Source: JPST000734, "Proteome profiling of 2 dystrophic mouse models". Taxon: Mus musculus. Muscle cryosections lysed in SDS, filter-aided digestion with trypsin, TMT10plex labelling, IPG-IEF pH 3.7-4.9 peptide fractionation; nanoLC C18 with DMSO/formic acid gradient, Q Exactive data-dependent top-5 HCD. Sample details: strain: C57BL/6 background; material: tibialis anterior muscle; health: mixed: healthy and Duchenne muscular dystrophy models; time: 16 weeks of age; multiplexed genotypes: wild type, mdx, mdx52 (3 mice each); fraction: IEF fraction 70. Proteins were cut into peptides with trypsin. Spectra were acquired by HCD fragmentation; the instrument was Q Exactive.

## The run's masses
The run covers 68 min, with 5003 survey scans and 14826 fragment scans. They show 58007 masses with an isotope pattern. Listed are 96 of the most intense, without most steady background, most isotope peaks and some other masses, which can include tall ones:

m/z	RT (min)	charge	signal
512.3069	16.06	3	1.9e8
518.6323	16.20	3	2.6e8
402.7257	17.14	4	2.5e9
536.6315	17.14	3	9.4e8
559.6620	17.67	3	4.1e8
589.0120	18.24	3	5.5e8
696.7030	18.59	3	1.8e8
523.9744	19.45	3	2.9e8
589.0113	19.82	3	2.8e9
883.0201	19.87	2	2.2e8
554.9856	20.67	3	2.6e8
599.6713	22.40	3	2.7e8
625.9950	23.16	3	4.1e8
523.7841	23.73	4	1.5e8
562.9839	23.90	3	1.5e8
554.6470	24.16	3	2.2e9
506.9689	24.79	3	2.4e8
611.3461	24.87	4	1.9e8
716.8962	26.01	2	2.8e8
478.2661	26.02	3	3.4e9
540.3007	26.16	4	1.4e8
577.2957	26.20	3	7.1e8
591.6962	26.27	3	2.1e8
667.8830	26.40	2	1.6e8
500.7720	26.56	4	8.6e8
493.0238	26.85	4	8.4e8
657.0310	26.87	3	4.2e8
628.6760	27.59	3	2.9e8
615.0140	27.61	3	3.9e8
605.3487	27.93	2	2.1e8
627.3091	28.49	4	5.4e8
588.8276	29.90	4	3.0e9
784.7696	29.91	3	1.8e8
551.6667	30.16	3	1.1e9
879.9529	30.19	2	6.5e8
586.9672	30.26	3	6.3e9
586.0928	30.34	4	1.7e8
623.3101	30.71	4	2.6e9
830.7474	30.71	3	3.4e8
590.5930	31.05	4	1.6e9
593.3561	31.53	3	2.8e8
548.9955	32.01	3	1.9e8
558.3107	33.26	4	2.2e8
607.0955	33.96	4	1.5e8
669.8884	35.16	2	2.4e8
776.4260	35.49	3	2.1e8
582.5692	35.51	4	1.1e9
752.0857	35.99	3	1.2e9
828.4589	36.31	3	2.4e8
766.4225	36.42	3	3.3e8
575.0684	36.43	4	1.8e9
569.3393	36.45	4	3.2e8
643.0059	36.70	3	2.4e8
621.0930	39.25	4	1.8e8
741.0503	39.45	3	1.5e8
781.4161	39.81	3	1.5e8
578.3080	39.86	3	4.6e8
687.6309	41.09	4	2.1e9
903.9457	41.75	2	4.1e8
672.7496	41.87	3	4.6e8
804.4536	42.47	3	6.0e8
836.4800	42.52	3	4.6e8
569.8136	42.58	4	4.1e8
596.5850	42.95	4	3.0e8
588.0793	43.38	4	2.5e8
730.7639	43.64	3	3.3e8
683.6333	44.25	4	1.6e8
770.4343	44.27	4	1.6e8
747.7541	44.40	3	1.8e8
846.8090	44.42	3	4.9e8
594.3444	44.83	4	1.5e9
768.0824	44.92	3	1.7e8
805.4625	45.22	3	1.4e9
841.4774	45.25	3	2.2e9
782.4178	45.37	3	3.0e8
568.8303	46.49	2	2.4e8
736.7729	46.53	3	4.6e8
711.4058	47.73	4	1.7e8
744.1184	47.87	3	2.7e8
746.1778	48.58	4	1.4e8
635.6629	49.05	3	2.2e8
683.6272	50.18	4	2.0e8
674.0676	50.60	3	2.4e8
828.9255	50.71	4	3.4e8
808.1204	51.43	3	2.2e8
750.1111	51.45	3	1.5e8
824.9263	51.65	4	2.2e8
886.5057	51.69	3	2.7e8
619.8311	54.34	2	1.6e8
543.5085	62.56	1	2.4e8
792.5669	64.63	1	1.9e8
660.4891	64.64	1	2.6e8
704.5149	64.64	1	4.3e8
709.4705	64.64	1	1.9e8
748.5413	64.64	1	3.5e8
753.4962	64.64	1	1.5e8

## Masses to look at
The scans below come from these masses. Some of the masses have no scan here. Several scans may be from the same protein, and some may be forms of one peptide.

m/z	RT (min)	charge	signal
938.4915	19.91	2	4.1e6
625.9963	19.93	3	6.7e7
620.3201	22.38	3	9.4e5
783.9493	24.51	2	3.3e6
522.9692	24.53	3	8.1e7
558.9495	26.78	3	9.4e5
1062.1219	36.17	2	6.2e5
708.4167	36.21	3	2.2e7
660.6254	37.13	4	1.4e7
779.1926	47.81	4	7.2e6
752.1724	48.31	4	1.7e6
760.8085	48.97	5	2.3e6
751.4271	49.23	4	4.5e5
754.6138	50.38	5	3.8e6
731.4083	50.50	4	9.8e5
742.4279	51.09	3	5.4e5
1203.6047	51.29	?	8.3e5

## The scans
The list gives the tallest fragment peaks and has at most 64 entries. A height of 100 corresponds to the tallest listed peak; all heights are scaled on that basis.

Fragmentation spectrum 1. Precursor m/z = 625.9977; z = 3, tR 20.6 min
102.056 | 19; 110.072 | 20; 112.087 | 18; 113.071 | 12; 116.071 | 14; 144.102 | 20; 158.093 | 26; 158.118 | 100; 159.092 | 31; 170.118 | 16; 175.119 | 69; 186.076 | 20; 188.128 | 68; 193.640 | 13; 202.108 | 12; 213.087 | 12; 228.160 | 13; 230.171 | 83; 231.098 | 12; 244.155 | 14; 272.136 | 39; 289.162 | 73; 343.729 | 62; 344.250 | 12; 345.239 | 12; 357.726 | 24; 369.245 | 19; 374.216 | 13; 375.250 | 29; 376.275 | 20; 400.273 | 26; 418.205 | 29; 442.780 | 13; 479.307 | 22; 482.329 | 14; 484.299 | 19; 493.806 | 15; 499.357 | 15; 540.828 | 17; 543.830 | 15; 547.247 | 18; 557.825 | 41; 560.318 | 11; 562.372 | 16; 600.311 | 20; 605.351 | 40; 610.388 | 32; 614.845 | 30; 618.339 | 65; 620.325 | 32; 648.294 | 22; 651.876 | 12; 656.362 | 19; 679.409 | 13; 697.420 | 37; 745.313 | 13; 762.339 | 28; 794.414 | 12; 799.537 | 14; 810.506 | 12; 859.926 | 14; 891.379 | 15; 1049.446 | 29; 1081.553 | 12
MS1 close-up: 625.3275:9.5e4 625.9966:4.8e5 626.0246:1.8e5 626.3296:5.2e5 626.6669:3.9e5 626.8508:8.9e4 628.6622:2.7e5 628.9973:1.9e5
Rank 1: (tmt)-RLQSIGTENTEENR, very high
From: Fructose-bisphosphate aldolase A (Aldoa, P05064)
Fragment ions: 102.056 immonium E, 112.087 immonium R-NH3, 158.093 y1-NH3, 175.119 y1, 193.640 b1^2, 213.087 internal TE-H2O, 230.171 intact tag, 231.098 internal TE, 272.136 y2-NH3, 289.162 y2, 357.726 b4^2, 418.205 y3, 442.780 b6^2, 482.329 b2-NH3, 484.299 b7-H2O^2, 499.357 b2, 547.247 y4, 557.825 b8^2, 610.388 b3-NH3, 614.845 b9^2, 620.325 precursor-NH3^3, 648.294 y5, 656.362 b10-H2O^2, 697.420 b4-NH3, 745.313 y6-NH3, 762.339 y6, 794.414 b12^2, 810.506 b5-NH3, 891.379 y7, 1049.446 y9

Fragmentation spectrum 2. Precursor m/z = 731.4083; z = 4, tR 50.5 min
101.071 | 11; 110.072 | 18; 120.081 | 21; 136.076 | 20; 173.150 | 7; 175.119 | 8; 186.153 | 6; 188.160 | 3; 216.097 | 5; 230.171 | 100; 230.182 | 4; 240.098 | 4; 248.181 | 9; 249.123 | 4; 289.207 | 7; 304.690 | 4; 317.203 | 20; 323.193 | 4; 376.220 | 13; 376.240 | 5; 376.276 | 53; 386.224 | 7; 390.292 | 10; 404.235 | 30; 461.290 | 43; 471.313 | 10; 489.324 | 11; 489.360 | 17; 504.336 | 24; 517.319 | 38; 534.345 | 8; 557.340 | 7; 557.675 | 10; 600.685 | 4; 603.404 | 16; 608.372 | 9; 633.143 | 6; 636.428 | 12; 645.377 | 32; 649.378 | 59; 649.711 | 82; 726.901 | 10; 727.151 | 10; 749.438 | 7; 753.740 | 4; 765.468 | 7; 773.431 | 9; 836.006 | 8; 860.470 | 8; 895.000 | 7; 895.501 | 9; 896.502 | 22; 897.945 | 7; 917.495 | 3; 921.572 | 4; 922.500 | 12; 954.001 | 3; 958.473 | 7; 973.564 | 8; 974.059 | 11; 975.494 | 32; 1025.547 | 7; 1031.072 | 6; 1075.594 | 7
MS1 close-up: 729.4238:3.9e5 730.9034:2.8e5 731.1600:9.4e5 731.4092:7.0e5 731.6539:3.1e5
Rank 1: (tmt)-SSLQQSDFEYK(tmt)LDREFLK(tmt) isolated at M+2, very high
From: Nebulin (Neb, A0A571BF58)
Fragment ions: 101.071 immonium Q, 120.081 immonium F, 136.076 immonium Y, 216.097 internal QS, 230.171 intact tag, 289.207 a1, 317.203 b1, 376.240 a2, 376.276 y1, 386.224 b2-H2O, 404.235 b2, 461.290 y5^2, 489.324 a3, 489.360 y2, 517.319 b3, 557.340 y9^3, 557.675 y9^3 13C, 636.428 y3, 645.377 b4, 649.378 y11^3, 649.711 y11^3 13C, 749.438 internal YK(tmt)LD, 765.468 y4, 773.431 b5, 860.470 b6, 921.572 y5, 958.473 b7-NH3, 973.564 y11^2, 974.059 y11^2 13C, 975.494 b7, 1031.072 y12^2

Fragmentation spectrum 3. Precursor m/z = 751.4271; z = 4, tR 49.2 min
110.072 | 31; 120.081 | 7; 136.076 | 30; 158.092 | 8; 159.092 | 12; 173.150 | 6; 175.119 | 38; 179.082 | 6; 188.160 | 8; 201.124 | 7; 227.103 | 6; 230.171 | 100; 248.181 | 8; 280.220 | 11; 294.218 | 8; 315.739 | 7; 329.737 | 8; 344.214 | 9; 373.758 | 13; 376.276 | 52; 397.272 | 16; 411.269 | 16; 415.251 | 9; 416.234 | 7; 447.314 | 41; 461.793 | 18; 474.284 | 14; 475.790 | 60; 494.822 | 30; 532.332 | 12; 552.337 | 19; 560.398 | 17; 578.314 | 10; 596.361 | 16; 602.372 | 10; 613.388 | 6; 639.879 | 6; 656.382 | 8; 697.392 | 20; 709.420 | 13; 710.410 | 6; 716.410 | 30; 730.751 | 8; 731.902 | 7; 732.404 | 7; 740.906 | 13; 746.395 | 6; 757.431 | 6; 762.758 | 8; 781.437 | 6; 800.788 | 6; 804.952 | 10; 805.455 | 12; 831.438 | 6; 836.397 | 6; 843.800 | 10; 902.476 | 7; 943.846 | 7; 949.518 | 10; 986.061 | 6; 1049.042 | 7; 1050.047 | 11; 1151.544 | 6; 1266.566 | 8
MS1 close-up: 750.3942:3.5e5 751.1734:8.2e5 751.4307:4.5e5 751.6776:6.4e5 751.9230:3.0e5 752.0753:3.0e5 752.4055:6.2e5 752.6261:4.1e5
Rank 1: (tmt)-K(tmt)AYELQSDSVYK(tmt)ADLEWLR isolated at M+1, high
From: Nebulin (Neb, A0A571BF58)
Fragment ions: 136.076 immonium Y, 158.092 y1-NH3, 159.092 immonium W, 175.119 y1, 230.171 intact tag, 294.218 b1^2, 329.737 b2^2, 411.269 b3^2, 474.284 y3, 475.790 b4^2, 532.332 b5^2, 596.361 b6^2, 639.879 b7^2, 697.392 b8^2, 716.410 y5, 731.902 b9-H2O^2, 732.404 b9-H2O^2 13C, 740.906 b9^2, 762.758 b14^3, 781.437 b10-H2O^2, 804.952 y11^2, 805.455 y11^2 13C, 831.438 y6, 902.476 y7

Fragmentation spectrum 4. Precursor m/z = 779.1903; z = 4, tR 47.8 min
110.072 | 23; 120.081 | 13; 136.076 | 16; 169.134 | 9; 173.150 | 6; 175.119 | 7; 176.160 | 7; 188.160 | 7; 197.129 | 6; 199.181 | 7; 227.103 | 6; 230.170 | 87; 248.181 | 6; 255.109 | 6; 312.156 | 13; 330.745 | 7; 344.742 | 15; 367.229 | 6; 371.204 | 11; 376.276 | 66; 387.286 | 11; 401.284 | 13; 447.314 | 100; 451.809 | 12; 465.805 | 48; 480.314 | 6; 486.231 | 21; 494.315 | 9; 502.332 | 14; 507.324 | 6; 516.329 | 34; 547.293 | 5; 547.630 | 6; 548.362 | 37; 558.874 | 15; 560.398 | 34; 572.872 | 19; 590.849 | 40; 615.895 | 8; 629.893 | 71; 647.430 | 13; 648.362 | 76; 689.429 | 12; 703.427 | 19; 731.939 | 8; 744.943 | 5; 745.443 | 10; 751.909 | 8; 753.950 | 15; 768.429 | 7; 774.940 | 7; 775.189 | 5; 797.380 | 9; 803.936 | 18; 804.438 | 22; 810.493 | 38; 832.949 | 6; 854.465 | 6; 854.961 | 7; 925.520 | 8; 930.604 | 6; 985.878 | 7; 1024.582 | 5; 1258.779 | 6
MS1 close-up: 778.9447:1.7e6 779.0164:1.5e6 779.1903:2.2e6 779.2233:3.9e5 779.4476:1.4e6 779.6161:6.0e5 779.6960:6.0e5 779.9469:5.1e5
Rank 1: (tmt)-TK(tmt)IETLNFTPVDDRVDYVTAK(tmt) isolated at M+1, moderate; else (tmt)-TK(tmt)IETLNFTPVDDR(cit)VDYVTAK(tmt), very low
A deamidated peptide is hard to tell from a heavier isotope of the unmodified one.
From: Nebulin (Neb, A0A571BF58)
Fragment ions, assuming the first: 120.081 immonium F, 136.076 immonium Y, 169.134 internal PV-CO, 197.129 internal PV, 230.170 intact tag, 312.156 internal PVD, 344.742 b2^2, 371.204 internal DRV, 376.276 y1, 401.284 b3^2, 447.314 y2, 465.805 b4^2, 486.231 internal VDDR, 507.324 b5-H2O^2, 516.329 b5^2, 548.362 y3, 572.872 b6^2, 590.849 y8^2, 629.893 b7^2, 647.430 y4, 648.362 y9^2, 703.427 b8^2, 744.943 b9-H2O^2, 745.443 b9-NH3^2, 753.950 b9^2, 768.429 b16^3, 803.936 y12^2, 804.438 y12^2 13C, 810.493 y5, 854.465 y13^2, 854.961 y13^2 13C, 925.520 y6, 930.604 b4, 1024.582 y7, 1258.779 b7

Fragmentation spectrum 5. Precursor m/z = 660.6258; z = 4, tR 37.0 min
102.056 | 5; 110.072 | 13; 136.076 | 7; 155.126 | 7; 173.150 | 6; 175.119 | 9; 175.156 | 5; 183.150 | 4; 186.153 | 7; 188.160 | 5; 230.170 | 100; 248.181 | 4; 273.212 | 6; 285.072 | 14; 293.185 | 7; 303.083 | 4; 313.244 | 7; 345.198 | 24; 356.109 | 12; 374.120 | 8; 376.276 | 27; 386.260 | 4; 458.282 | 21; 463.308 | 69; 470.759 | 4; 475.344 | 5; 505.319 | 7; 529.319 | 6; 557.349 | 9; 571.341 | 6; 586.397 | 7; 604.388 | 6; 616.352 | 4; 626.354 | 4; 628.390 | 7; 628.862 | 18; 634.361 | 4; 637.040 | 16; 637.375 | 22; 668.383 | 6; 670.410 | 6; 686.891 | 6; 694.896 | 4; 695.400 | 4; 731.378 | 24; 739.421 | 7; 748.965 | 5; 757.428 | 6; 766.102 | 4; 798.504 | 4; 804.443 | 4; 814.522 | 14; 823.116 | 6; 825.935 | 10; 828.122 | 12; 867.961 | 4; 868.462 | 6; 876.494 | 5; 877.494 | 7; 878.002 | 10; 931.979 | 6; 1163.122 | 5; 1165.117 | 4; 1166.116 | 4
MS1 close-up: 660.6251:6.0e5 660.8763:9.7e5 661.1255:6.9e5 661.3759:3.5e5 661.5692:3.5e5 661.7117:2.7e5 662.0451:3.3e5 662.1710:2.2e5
Rank 1: (tmt)-DIASDYK(tmt)YK(tmt)EAYEK(tmt), very high
From: Nebulin (Neb, A0A571BF58)
Fragment ions: 102.056 immonium E, 136.076 immonium Y, 230.170 intact tag, 345.198 b1, 376.276 y1, 458.282 b2, 505.319 y2, 529.319 b3, 616.352 b4, 626.354 b7^2, 634.361 b10^3, 637.040 y9^3, 637.375 y9^3 13C, 668.383 y3, 694.896 y7^2, 695.400 y7^2 13C, 731.378 b5, 739.421 y4, 868.462 y5, 878.002 b9-NH3^2

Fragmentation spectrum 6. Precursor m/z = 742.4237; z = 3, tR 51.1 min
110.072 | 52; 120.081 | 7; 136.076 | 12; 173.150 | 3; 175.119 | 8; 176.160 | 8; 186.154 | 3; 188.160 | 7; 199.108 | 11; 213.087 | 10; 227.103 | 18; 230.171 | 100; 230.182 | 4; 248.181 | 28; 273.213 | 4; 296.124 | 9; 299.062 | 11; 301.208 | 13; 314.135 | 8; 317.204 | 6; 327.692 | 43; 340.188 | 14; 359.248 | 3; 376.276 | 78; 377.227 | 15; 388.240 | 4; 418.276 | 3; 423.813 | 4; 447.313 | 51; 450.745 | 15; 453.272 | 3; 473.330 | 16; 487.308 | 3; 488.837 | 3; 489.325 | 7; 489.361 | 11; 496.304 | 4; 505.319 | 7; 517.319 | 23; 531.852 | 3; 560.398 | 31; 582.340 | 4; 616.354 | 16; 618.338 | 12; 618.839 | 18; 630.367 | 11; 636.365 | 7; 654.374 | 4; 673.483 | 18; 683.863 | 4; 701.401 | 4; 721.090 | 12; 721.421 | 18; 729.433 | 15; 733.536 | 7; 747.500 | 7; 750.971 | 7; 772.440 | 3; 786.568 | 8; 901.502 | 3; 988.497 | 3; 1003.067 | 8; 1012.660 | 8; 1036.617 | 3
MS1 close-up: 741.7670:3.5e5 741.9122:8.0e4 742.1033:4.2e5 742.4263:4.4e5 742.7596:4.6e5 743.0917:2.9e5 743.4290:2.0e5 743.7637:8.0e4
Rank 1: unidentified

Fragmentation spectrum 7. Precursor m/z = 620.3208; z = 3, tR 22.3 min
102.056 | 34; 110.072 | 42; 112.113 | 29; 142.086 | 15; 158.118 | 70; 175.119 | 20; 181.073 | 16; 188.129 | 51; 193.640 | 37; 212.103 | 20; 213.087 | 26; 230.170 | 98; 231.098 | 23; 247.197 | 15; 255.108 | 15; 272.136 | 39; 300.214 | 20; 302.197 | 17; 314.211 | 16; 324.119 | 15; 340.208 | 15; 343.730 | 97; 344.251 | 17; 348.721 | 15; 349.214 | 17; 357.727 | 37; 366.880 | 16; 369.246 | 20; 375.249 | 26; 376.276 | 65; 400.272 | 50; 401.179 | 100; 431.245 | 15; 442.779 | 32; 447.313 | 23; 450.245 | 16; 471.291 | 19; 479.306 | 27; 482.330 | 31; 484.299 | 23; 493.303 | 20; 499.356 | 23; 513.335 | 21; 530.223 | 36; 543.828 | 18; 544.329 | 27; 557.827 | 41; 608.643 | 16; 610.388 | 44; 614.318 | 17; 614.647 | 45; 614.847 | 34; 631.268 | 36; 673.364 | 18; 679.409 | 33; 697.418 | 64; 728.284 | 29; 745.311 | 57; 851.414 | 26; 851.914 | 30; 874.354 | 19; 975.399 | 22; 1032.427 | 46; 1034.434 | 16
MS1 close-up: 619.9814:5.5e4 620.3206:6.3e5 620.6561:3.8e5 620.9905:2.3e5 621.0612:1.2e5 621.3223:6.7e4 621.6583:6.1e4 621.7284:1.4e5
Against scan 1, this peptide measures about 17.03 Da lighter. Recurring here: scan 1's b1^2, b2, b4^2, b6^2, b8^2, b9^2 and y1. Shifted by that mass: that scan's y2 to 272.136, y3 to 401.179, y4 to 530.223, y5 to 631.268, y6 to 745.311.
Rank 1: (tmt)-RLQSIGTENTEEN(-nh3)R, moderate
From: Fructose-bisphosphate aldolase A (Aldoa, P05064), if the peptide is right
Fragment ions: 102.056 immonium E, 175.119 y1, 193.640 b1^2, 213.087 internal TE-H2O, 230.170 intact tag, 231.098 internal TE, 255.108 y2-NH3, 272.136 y2, 314.211 b3^2, 348.721 b4-H2O^2, 349.214 b4-NH3^2, 357.727 b4^2, 401.179 y3, 442.779 b6^2, 482.330 b2-NH3, 484.299 b7-H2O^2, 493.303 b7^2, 499.356 b2, 530.223 y4, 557.827 b8^2, 610.388 b3-NH3, 614.318 precursor-H2O^3, 614.647 precursor-NH3^3, 614.847 b9^2, 631.268 y5, 697.418 b4-NH3, 728.284 y6-NH3, 745.311 y6, 874.354 y7, 975.399 y8, 1032.427 y9

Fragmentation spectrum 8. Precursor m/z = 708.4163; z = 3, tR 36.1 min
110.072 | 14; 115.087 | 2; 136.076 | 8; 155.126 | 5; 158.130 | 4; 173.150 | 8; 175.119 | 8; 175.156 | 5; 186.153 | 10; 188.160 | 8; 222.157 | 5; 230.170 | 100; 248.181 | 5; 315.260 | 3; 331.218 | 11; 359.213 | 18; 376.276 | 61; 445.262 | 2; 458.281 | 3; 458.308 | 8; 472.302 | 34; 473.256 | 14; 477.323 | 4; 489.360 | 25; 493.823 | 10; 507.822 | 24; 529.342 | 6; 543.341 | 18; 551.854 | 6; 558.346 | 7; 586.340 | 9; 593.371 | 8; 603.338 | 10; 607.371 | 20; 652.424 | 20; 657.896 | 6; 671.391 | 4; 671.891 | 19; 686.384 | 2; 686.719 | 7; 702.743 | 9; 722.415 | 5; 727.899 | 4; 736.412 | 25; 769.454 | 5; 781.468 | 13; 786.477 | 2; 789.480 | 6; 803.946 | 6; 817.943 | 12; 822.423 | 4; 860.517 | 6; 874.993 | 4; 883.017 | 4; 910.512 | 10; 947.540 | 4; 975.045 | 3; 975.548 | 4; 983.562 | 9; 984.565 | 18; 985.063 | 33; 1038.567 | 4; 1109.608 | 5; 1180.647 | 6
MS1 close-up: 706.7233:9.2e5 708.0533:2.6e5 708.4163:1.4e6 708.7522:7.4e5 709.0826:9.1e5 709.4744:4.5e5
Rank 1: (tmt)-ENLK(tmt)AAQEEYIK(tmt), very high
From: Fructose-bisphosphate aldolase A (Aldoa, P05064)
Fragment ions: 136.076 immonium Y, 230.170 intact tag, 331.218 a1, 359.213 b1, 376.276 y1, 445.262 a2, 472.302 b4^2, 473.256 b2, 489.360 y2, 507.822 b5^2, 543.341 b6^2, 558.346 a3, 586.340 b3, 607.371 b7^2, 652.424 y3, 671.891 b8^2, 702.743 precursor-NH3^3, 727.899 b9-NH3^2, 736.412 b9^2, 769.454 y9^2, 781.468 y4, 817.943 b10^2, 883.017 y11^2, 910.512 y5, 1038.567 y6, 1109.608 y7, 1180.647 y8

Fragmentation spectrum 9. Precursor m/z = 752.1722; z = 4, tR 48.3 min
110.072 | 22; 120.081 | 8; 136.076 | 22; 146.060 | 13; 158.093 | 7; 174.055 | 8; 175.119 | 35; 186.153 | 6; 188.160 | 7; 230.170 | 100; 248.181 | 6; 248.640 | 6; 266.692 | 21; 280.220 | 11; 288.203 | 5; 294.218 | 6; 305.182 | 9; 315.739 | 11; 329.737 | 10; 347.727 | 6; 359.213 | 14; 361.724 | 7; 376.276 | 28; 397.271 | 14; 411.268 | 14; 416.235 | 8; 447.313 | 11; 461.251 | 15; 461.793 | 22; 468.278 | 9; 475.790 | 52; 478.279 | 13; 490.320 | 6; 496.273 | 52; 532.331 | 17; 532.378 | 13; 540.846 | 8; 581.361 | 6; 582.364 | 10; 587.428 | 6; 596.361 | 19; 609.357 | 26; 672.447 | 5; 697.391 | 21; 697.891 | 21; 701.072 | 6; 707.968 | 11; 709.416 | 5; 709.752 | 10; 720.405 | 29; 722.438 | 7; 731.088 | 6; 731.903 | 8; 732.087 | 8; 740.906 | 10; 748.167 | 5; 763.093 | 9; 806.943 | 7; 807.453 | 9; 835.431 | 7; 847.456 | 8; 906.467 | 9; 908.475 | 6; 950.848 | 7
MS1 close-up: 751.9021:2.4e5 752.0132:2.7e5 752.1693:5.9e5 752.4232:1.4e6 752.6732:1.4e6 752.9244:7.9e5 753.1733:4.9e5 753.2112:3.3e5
Rank 1: (tmt)-K(tmt)AYELQSDSVYK(tmt)ADLEW(kyn)LR, high
From: Nebulin (Neb, A0A571BF58)
Fragment ions: 136.076 immonium Y, 158.093 y1-NH3, 175.119 y1, 230.170 intact tag, 288.203 y2, 294.218 b1^2, 329.737 b2^2, 411.268 b3^2, 461.251 y3-NH3, 475.790 b4^2, 478.279 y3, 532.331 b5^2, 587.428 b1, 596.361 b6^2, 697.391 b8^2, 697.891 b8^2 13C, 720.405 y5, 731.903 b9-H2O^2, 740.906 b9^2, 806.943 y11^2, 835.431 y6, 906.467 y7

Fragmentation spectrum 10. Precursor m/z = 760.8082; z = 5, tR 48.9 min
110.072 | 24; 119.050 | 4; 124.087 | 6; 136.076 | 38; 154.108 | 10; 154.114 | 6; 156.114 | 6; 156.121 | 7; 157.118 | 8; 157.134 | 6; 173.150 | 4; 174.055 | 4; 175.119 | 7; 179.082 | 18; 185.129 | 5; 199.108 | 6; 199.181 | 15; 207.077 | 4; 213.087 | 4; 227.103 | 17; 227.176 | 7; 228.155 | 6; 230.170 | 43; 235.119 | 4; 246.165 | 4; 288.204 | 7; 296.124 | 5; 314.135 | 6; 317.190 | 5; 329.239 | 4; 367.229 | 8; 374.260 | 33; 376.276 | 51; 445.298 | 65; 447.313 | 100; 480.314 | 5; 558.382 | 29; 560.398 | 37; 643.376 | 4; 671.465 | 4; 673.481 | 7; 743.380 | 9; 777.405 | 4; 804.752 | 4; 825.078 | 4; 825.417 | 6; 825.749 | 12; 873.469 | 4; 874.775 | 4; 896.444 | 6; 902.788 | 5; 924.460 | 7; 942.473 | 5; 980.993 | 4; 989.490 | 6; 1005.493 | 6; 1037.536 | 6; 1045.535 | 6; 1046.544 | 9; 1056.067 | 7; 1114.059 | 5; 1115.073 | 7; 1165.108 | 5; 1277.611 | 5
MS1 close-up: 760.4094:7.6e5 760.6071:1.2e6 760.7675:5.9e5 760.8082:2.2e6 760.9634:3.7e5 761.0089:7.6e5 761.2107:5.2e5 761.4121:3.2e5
Rank 1: (tmt)-HLYTEAW(diox)DADK(tmt)ASIHVM(ox)PDTPEILLAK(tmt), moderate; else (tmt)-HLYTEAW(diox)DADK(tmt)ASIHVMPDTP(ox)EILLAK(tmt), very low; else (tmt)-HLYTEAW(diox)DADK(tmt)ASIHVMP(ox)DTPEILLAK(tmt), very low
The fragments leave the site open.
From: Nebulin (Neb, A0A571BF58)
Fragment ions, assuming the first: 110.072 immonium H, 136.076 immonium Y, 157.134 internal LA-CO, 185.129 internal LA, 199.108 internal TP, 199.181 internal IL-CO, 213.087 internal PD, 227.103 internal PE, 227.176 internal IL, 230.170 intact tag, 296.124 internal PDT-H2O, 314.135 internal PDT, 367.229 b1, 376.276 y1, 447.313 y2, 480.314 b2, 560.398 y3, 643.376 b3, 673.481 y4, 825.749 b17^3, 873.469 b5, 896.444 b19^3, 980.993 b13-H2O^2, 1005.493 b22^3, 1037.536 b14-H2O^2, 1046.544 b14^2, 1115.073 b15^2, 1277.611 b8

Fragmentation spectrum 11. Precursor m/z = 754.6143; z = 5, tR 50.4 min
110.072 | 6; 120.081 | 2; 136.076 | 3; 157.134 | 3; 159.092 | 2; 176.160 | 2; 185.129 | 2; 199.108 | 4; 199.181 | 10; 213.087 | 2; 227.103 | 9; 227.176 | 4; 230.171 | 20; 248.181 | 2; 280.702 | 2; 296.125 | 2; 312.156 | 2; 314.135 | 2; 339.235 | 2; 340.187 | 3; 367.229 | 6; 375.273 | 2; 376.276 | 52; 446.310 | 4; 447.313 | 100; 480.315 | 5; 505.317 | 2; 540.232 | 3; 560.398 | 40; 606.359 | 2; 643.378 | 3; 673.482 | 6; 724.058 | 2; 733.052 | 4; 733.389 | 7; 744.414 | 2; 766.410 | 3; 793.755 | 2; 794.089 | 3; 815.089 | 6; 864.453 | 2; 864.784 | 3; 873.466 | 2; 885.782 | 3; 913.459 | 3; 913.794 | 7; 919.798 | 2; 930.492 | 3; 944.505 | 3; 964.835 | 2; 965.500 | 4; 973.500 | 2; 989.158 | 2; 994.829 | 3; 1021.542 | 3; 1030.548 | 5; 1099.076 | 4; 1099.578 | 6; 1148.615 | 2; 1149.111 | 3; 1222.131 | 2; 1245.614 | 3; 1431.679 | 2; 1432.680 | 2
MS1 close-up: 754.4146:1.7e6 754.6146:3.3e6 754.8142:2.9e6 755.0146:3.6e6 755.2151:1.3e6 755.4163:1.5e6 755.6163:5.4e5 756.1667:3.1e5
Rank 1: (tmt)-HLYTEAWDADK(tmt)ASIHVM(ox)PDTPEILLAK(tmt) isolated at M+1, high
From: Nebulin (Neb, A0A571BF58)
Fragment ions: 110.072 immonium H, 136.076 immonium Y, 157.134 internal LA-CO, 159.092 immonium W, 185.129 internal LA, 199.108 internal TP, 199.181 internal IL-CO, 213.087 internal PD, 227.103 internal PE, 227.176 internal IL, 230.171 intact tag, 280.702 y3^2, 296.125 internal PDT-H2O, 314.135 internal PDT, 339.235 a1, 340.187 internal PEI, 367.229 b1, 376.276 y1, 447.313 y2, 480.315 b2, 540.232 internal PDTPE, 560.398 y3, 606.359 y9-NH3^2, 643.378 b3, 673.482 y4, 733.052 b15^3, 733.389 b15^3 13C, 815.089 b17^3, 873.466 b5, 885.782 b19^3, 930.492 b12^2, 944.505 b6, 965.500 b13-NH3^2, 994.829 b22^3, 1021.542 b14-H2O^2, 1030.548 b14^2, 1099.076 b15^2, 1099.578 b15^2 13C, 1148.615 b16^2, 1149.111 b16^2 13C, 1222.131 b17^2, 1245.614 b8, 1431.679 b10, 1432.680 b10 13C

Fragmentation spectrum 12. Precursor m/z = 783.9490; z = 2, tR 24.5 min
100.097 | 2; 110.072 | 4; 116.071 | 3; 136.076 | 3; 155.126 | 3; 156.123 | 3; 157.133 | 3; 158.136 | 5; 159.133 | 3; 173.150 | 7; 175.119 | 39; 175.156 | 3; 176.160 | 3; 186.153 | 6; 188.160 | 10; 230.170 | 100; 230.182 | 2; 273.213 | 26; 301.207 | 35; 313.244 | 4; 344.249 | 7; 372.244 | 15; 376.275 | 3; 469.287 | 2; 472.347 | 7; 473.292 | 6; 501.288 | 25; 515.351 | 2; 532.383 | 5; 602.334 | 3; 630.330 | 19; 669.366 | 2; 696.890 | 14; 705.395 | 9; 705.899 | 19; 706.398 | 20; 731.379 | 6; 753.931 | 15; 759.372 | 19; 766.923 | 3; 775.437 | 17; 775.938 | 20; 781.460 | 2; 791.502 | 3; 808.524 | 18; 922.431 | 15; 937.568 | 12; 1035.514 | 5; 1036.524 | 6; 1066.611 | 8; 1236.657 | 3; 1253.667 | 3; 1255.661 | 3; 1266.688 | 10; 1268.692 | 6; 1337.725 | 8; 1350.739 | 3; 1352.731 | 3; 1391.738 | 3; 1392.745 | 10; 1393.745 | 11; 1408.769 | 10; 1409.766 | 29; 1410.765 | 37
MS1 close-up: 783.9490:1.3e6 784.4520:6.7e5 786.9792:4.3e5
Rank 1: (tmt)-AAQ(deam)EEYIK(tmt)R, very high
From: Fructose-bisphosphate aldolase A (Aldoa, P05064)
Fragment ions: 136.076 immonium Y, 175.119 y1, 230.170 intact tag, 273.213 a1, 301.207 b1, 344.249 a2, 372.244 b2, 469.287 y5^2, 473.292 a3, 501.288 b3, 515.351 y2-NH3, 532.383 y2, 602.334 a4, 630.330 b4, 696.890 b8^2, 731.379 a5, 759.372 b5, 775.437 precursor-NH3^2, 775.938 precursor-NH3^2 13C, 791.502 y4-NH3, 808.524 y4, 922.431 b6, 937.568 y5, 1035.514 b7, 1036.524 b7 13C, 1066.611 y6, 1266.688 y8

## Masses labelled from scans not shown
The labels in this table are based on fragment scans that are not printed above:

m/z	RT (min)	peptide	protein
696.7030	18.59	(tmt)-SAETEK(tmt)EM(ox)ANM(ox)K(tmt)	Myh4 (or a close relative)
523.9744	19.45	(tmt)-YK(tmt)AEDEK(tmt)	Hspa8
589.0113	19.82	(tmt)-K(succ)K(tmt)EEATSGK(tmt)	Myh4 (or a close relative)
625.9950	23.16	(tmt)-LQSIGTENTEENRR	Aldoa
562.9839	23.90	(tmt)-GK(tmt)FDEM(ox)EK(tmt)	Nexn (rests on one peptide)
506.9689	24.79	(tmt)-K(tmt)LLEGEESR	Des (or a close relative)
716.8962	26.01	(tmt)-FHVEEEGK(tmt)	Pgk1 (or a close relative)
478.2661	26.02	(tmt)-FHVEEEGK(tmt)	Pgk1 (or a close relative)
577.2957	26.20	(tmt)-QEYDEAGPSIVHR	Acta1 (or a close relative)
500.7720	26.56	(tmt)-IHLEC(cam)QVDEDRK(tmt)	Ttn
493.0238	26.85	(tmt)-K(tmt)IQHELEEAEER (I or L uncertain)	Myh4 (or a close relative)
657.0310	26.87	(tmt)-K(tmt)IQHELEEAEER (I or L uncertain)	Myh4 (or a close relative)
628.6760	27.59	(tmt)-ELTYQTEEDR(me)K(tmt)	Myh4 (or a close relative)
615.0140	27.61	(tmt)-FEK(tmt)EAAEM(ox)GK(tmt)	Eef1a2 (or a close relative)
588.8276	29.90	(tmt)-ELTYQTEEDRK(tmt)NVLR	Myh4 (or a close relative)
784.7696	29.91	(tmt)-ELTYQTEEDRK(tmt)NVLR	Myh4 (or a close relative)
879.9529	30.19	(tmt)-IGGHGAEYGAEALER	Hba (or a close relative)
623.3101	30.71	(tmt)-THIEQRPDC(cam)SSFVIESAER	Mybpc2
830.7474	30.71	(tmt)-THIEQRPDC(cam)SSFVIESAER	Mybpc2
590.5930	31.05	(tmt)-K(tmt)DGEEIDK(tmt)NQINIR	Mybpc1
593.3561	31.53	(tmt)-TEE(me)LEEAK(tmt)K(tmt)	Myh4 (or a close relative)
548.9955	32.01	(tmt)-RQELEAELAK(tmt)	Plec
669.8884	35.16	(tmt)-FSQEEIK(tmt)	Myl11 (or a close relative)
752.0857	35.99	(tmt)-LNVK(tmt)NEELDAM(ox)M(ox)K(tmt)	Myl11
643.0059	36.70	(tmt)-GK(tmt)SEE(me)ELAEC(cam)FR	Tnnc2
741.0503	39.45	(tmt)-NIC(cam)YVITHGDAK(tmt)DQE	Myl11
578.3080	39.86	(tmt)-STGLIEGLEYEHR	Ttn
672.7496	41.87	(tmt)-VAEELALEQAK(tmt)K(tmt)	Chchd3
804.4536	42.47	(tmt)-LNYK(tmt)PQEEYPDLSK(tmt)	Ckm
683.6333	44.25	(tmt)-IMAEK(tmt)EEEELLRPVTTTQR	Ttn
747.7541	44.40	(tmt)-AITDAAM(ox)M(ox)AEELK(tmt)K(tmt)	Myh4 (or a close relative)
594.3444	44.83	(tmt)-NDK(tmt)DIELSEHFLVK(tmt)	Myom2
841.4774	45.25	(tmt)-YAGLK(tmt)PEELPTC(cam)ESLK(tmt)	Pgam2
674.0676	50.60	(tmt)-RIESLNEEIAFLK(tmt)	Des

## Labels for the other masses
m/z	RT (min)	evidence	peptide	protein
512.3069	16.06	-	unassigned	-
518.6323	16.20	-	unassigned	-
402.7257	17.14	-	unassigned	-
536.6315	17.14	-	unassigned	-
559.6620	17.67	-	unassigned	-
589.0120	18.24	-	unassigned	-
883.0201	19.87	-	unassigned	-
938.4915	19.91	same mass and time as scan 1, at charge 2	(tmt)-RLQSIGTENTEENR	Aldoa
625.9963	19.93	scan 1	(tmt)-RLQSIGTENTEENR	Aldoa
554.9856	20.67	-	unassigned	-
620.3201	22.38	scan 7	(tmt)-RLQSIGTENTEEN(-nh3)R (uncertain)	Aldoa, if the peptide is right
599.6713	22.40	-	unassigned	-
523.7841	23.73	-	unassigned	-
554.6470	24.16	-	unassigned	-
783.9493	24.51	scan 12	(tmt)-AAQ(deam)EEYIK(tmt)R	Aldoa
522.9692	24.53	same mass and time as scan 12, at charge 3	(tmt)-AAQ(deam)EEYIK(tmt)R	Aldoa
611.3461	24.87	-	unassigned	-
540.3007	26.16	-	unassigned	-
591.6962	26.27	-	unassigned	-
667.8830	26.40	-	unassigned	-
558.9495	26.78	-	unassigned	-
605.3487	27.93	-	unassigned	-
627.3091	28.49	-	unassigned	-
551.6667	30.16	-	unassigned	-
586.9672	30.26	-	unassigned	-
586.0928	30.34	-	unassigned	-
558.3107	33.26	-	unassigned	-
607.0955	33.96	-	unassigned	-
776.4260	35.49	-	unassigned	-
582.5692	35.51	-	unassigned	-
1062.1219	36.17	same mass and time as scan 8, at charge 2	(tmt)-ENLK(tmt)AAQEEYIK(tmt)	Aldoa
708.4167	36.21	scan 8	(tmt)-ENLK(tmt)AAQEEYIK(tmt)	Aldoa
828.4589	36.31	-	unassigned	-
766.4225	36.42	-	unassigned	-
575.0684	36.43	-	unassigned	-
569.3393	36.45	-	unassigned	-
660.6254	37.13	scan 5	(tmt)-DIASDYK(tmt)YK(tmt)EAYEK(tmt)	Neb
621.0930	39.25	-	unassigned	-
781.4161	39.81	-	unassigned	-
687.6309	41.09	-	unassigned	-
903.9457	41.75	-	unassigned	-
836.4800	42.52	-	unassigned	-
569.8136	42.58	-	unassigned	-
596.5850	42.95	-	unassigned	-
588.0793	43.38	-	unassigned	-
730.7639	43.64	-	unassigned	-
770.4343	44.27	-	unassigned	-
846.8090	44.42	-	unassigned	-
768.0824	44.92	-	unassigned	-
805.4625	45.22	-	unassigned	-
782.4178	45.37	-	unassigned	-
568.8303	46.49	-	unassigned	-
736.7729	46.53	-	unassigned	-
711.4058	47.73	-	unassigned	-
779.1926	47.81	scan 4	(tmt)-TK(tmt)IETLNFTPVDDRVDYVTAK(tmt) isolated at M+1 (uncertain)	Neb
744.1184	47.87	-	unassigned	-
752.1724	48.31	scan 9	(tmt)-K(tmt)AYELQSDSVYK(tmt)ADLEW(kyn)LR	Neb
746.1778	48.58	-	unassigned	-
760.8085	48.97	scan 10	(tmt)-HLYTEAW(diox)DADK(tmt)ASIHVM(ox)PDTPEILLAK(tmt) (site uncertain)	Neb
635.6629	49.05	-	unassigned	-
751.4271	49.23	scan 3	(tmt)-K(tmt)AYELQSDSVYK(tmt)ADLEWLR isolated at M+1	Neb
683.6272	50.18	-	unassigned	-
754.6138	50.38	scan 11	(tmt)-HLYTEAWDADK(tmt)ASIHVM(ox)PDTPEILLAK(tmt) isolated at M+1	Neb
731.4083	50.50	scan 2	(tmt)-SSLQQSDFEYK(tmt)LDREFLK(tmt) isolated at M+2	Neb
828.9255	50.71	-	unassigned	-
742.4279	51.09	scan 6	unassigned	-
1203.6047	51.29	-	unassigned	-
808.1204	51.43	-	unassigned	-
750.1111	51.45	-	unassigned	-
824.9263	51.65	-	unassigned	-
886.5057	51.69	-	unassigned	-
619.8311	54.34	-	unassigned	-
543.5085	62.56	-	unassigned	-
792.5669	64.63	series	likely a PEG-type polymer or detergent, one of a series with steps of C2H4O	-
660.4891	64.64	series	likely a PEG-type polymer or detergent, one of a series with steps of C2H4O	-
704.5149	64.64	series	likely a PEG-type polymer or detergent, one of a series with steps of C2H4O	-
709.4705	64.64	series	likely a PEG-type polymer or detergent, one of a series with steps of C2H4O	-
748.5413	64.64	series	likely a PEG-type polymer or detergent, one of a series with steps of C2H4O	-
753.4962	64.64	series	likely a PEG-type polymer or detergent, one of a series with steps of C2H4O	-

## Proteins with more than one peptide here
- Scans 1, 8 and 12: 3 peptides of Fructose-bisphosphate aldolase A (Aldoa, P05064). These scans cover residues 43-56 and 319-331 of its 364 residues. Scan 7 may belong here too.
- Scans 2, 3, 4, 5, 9, 10 and 11: 5 peptides of Nebulin (Neb, A0A571BF58). These scans cover residues 3931-3957, 3997-4010, 4098-4116, 4873-4893 and 6332-6349 of its 7523 residues.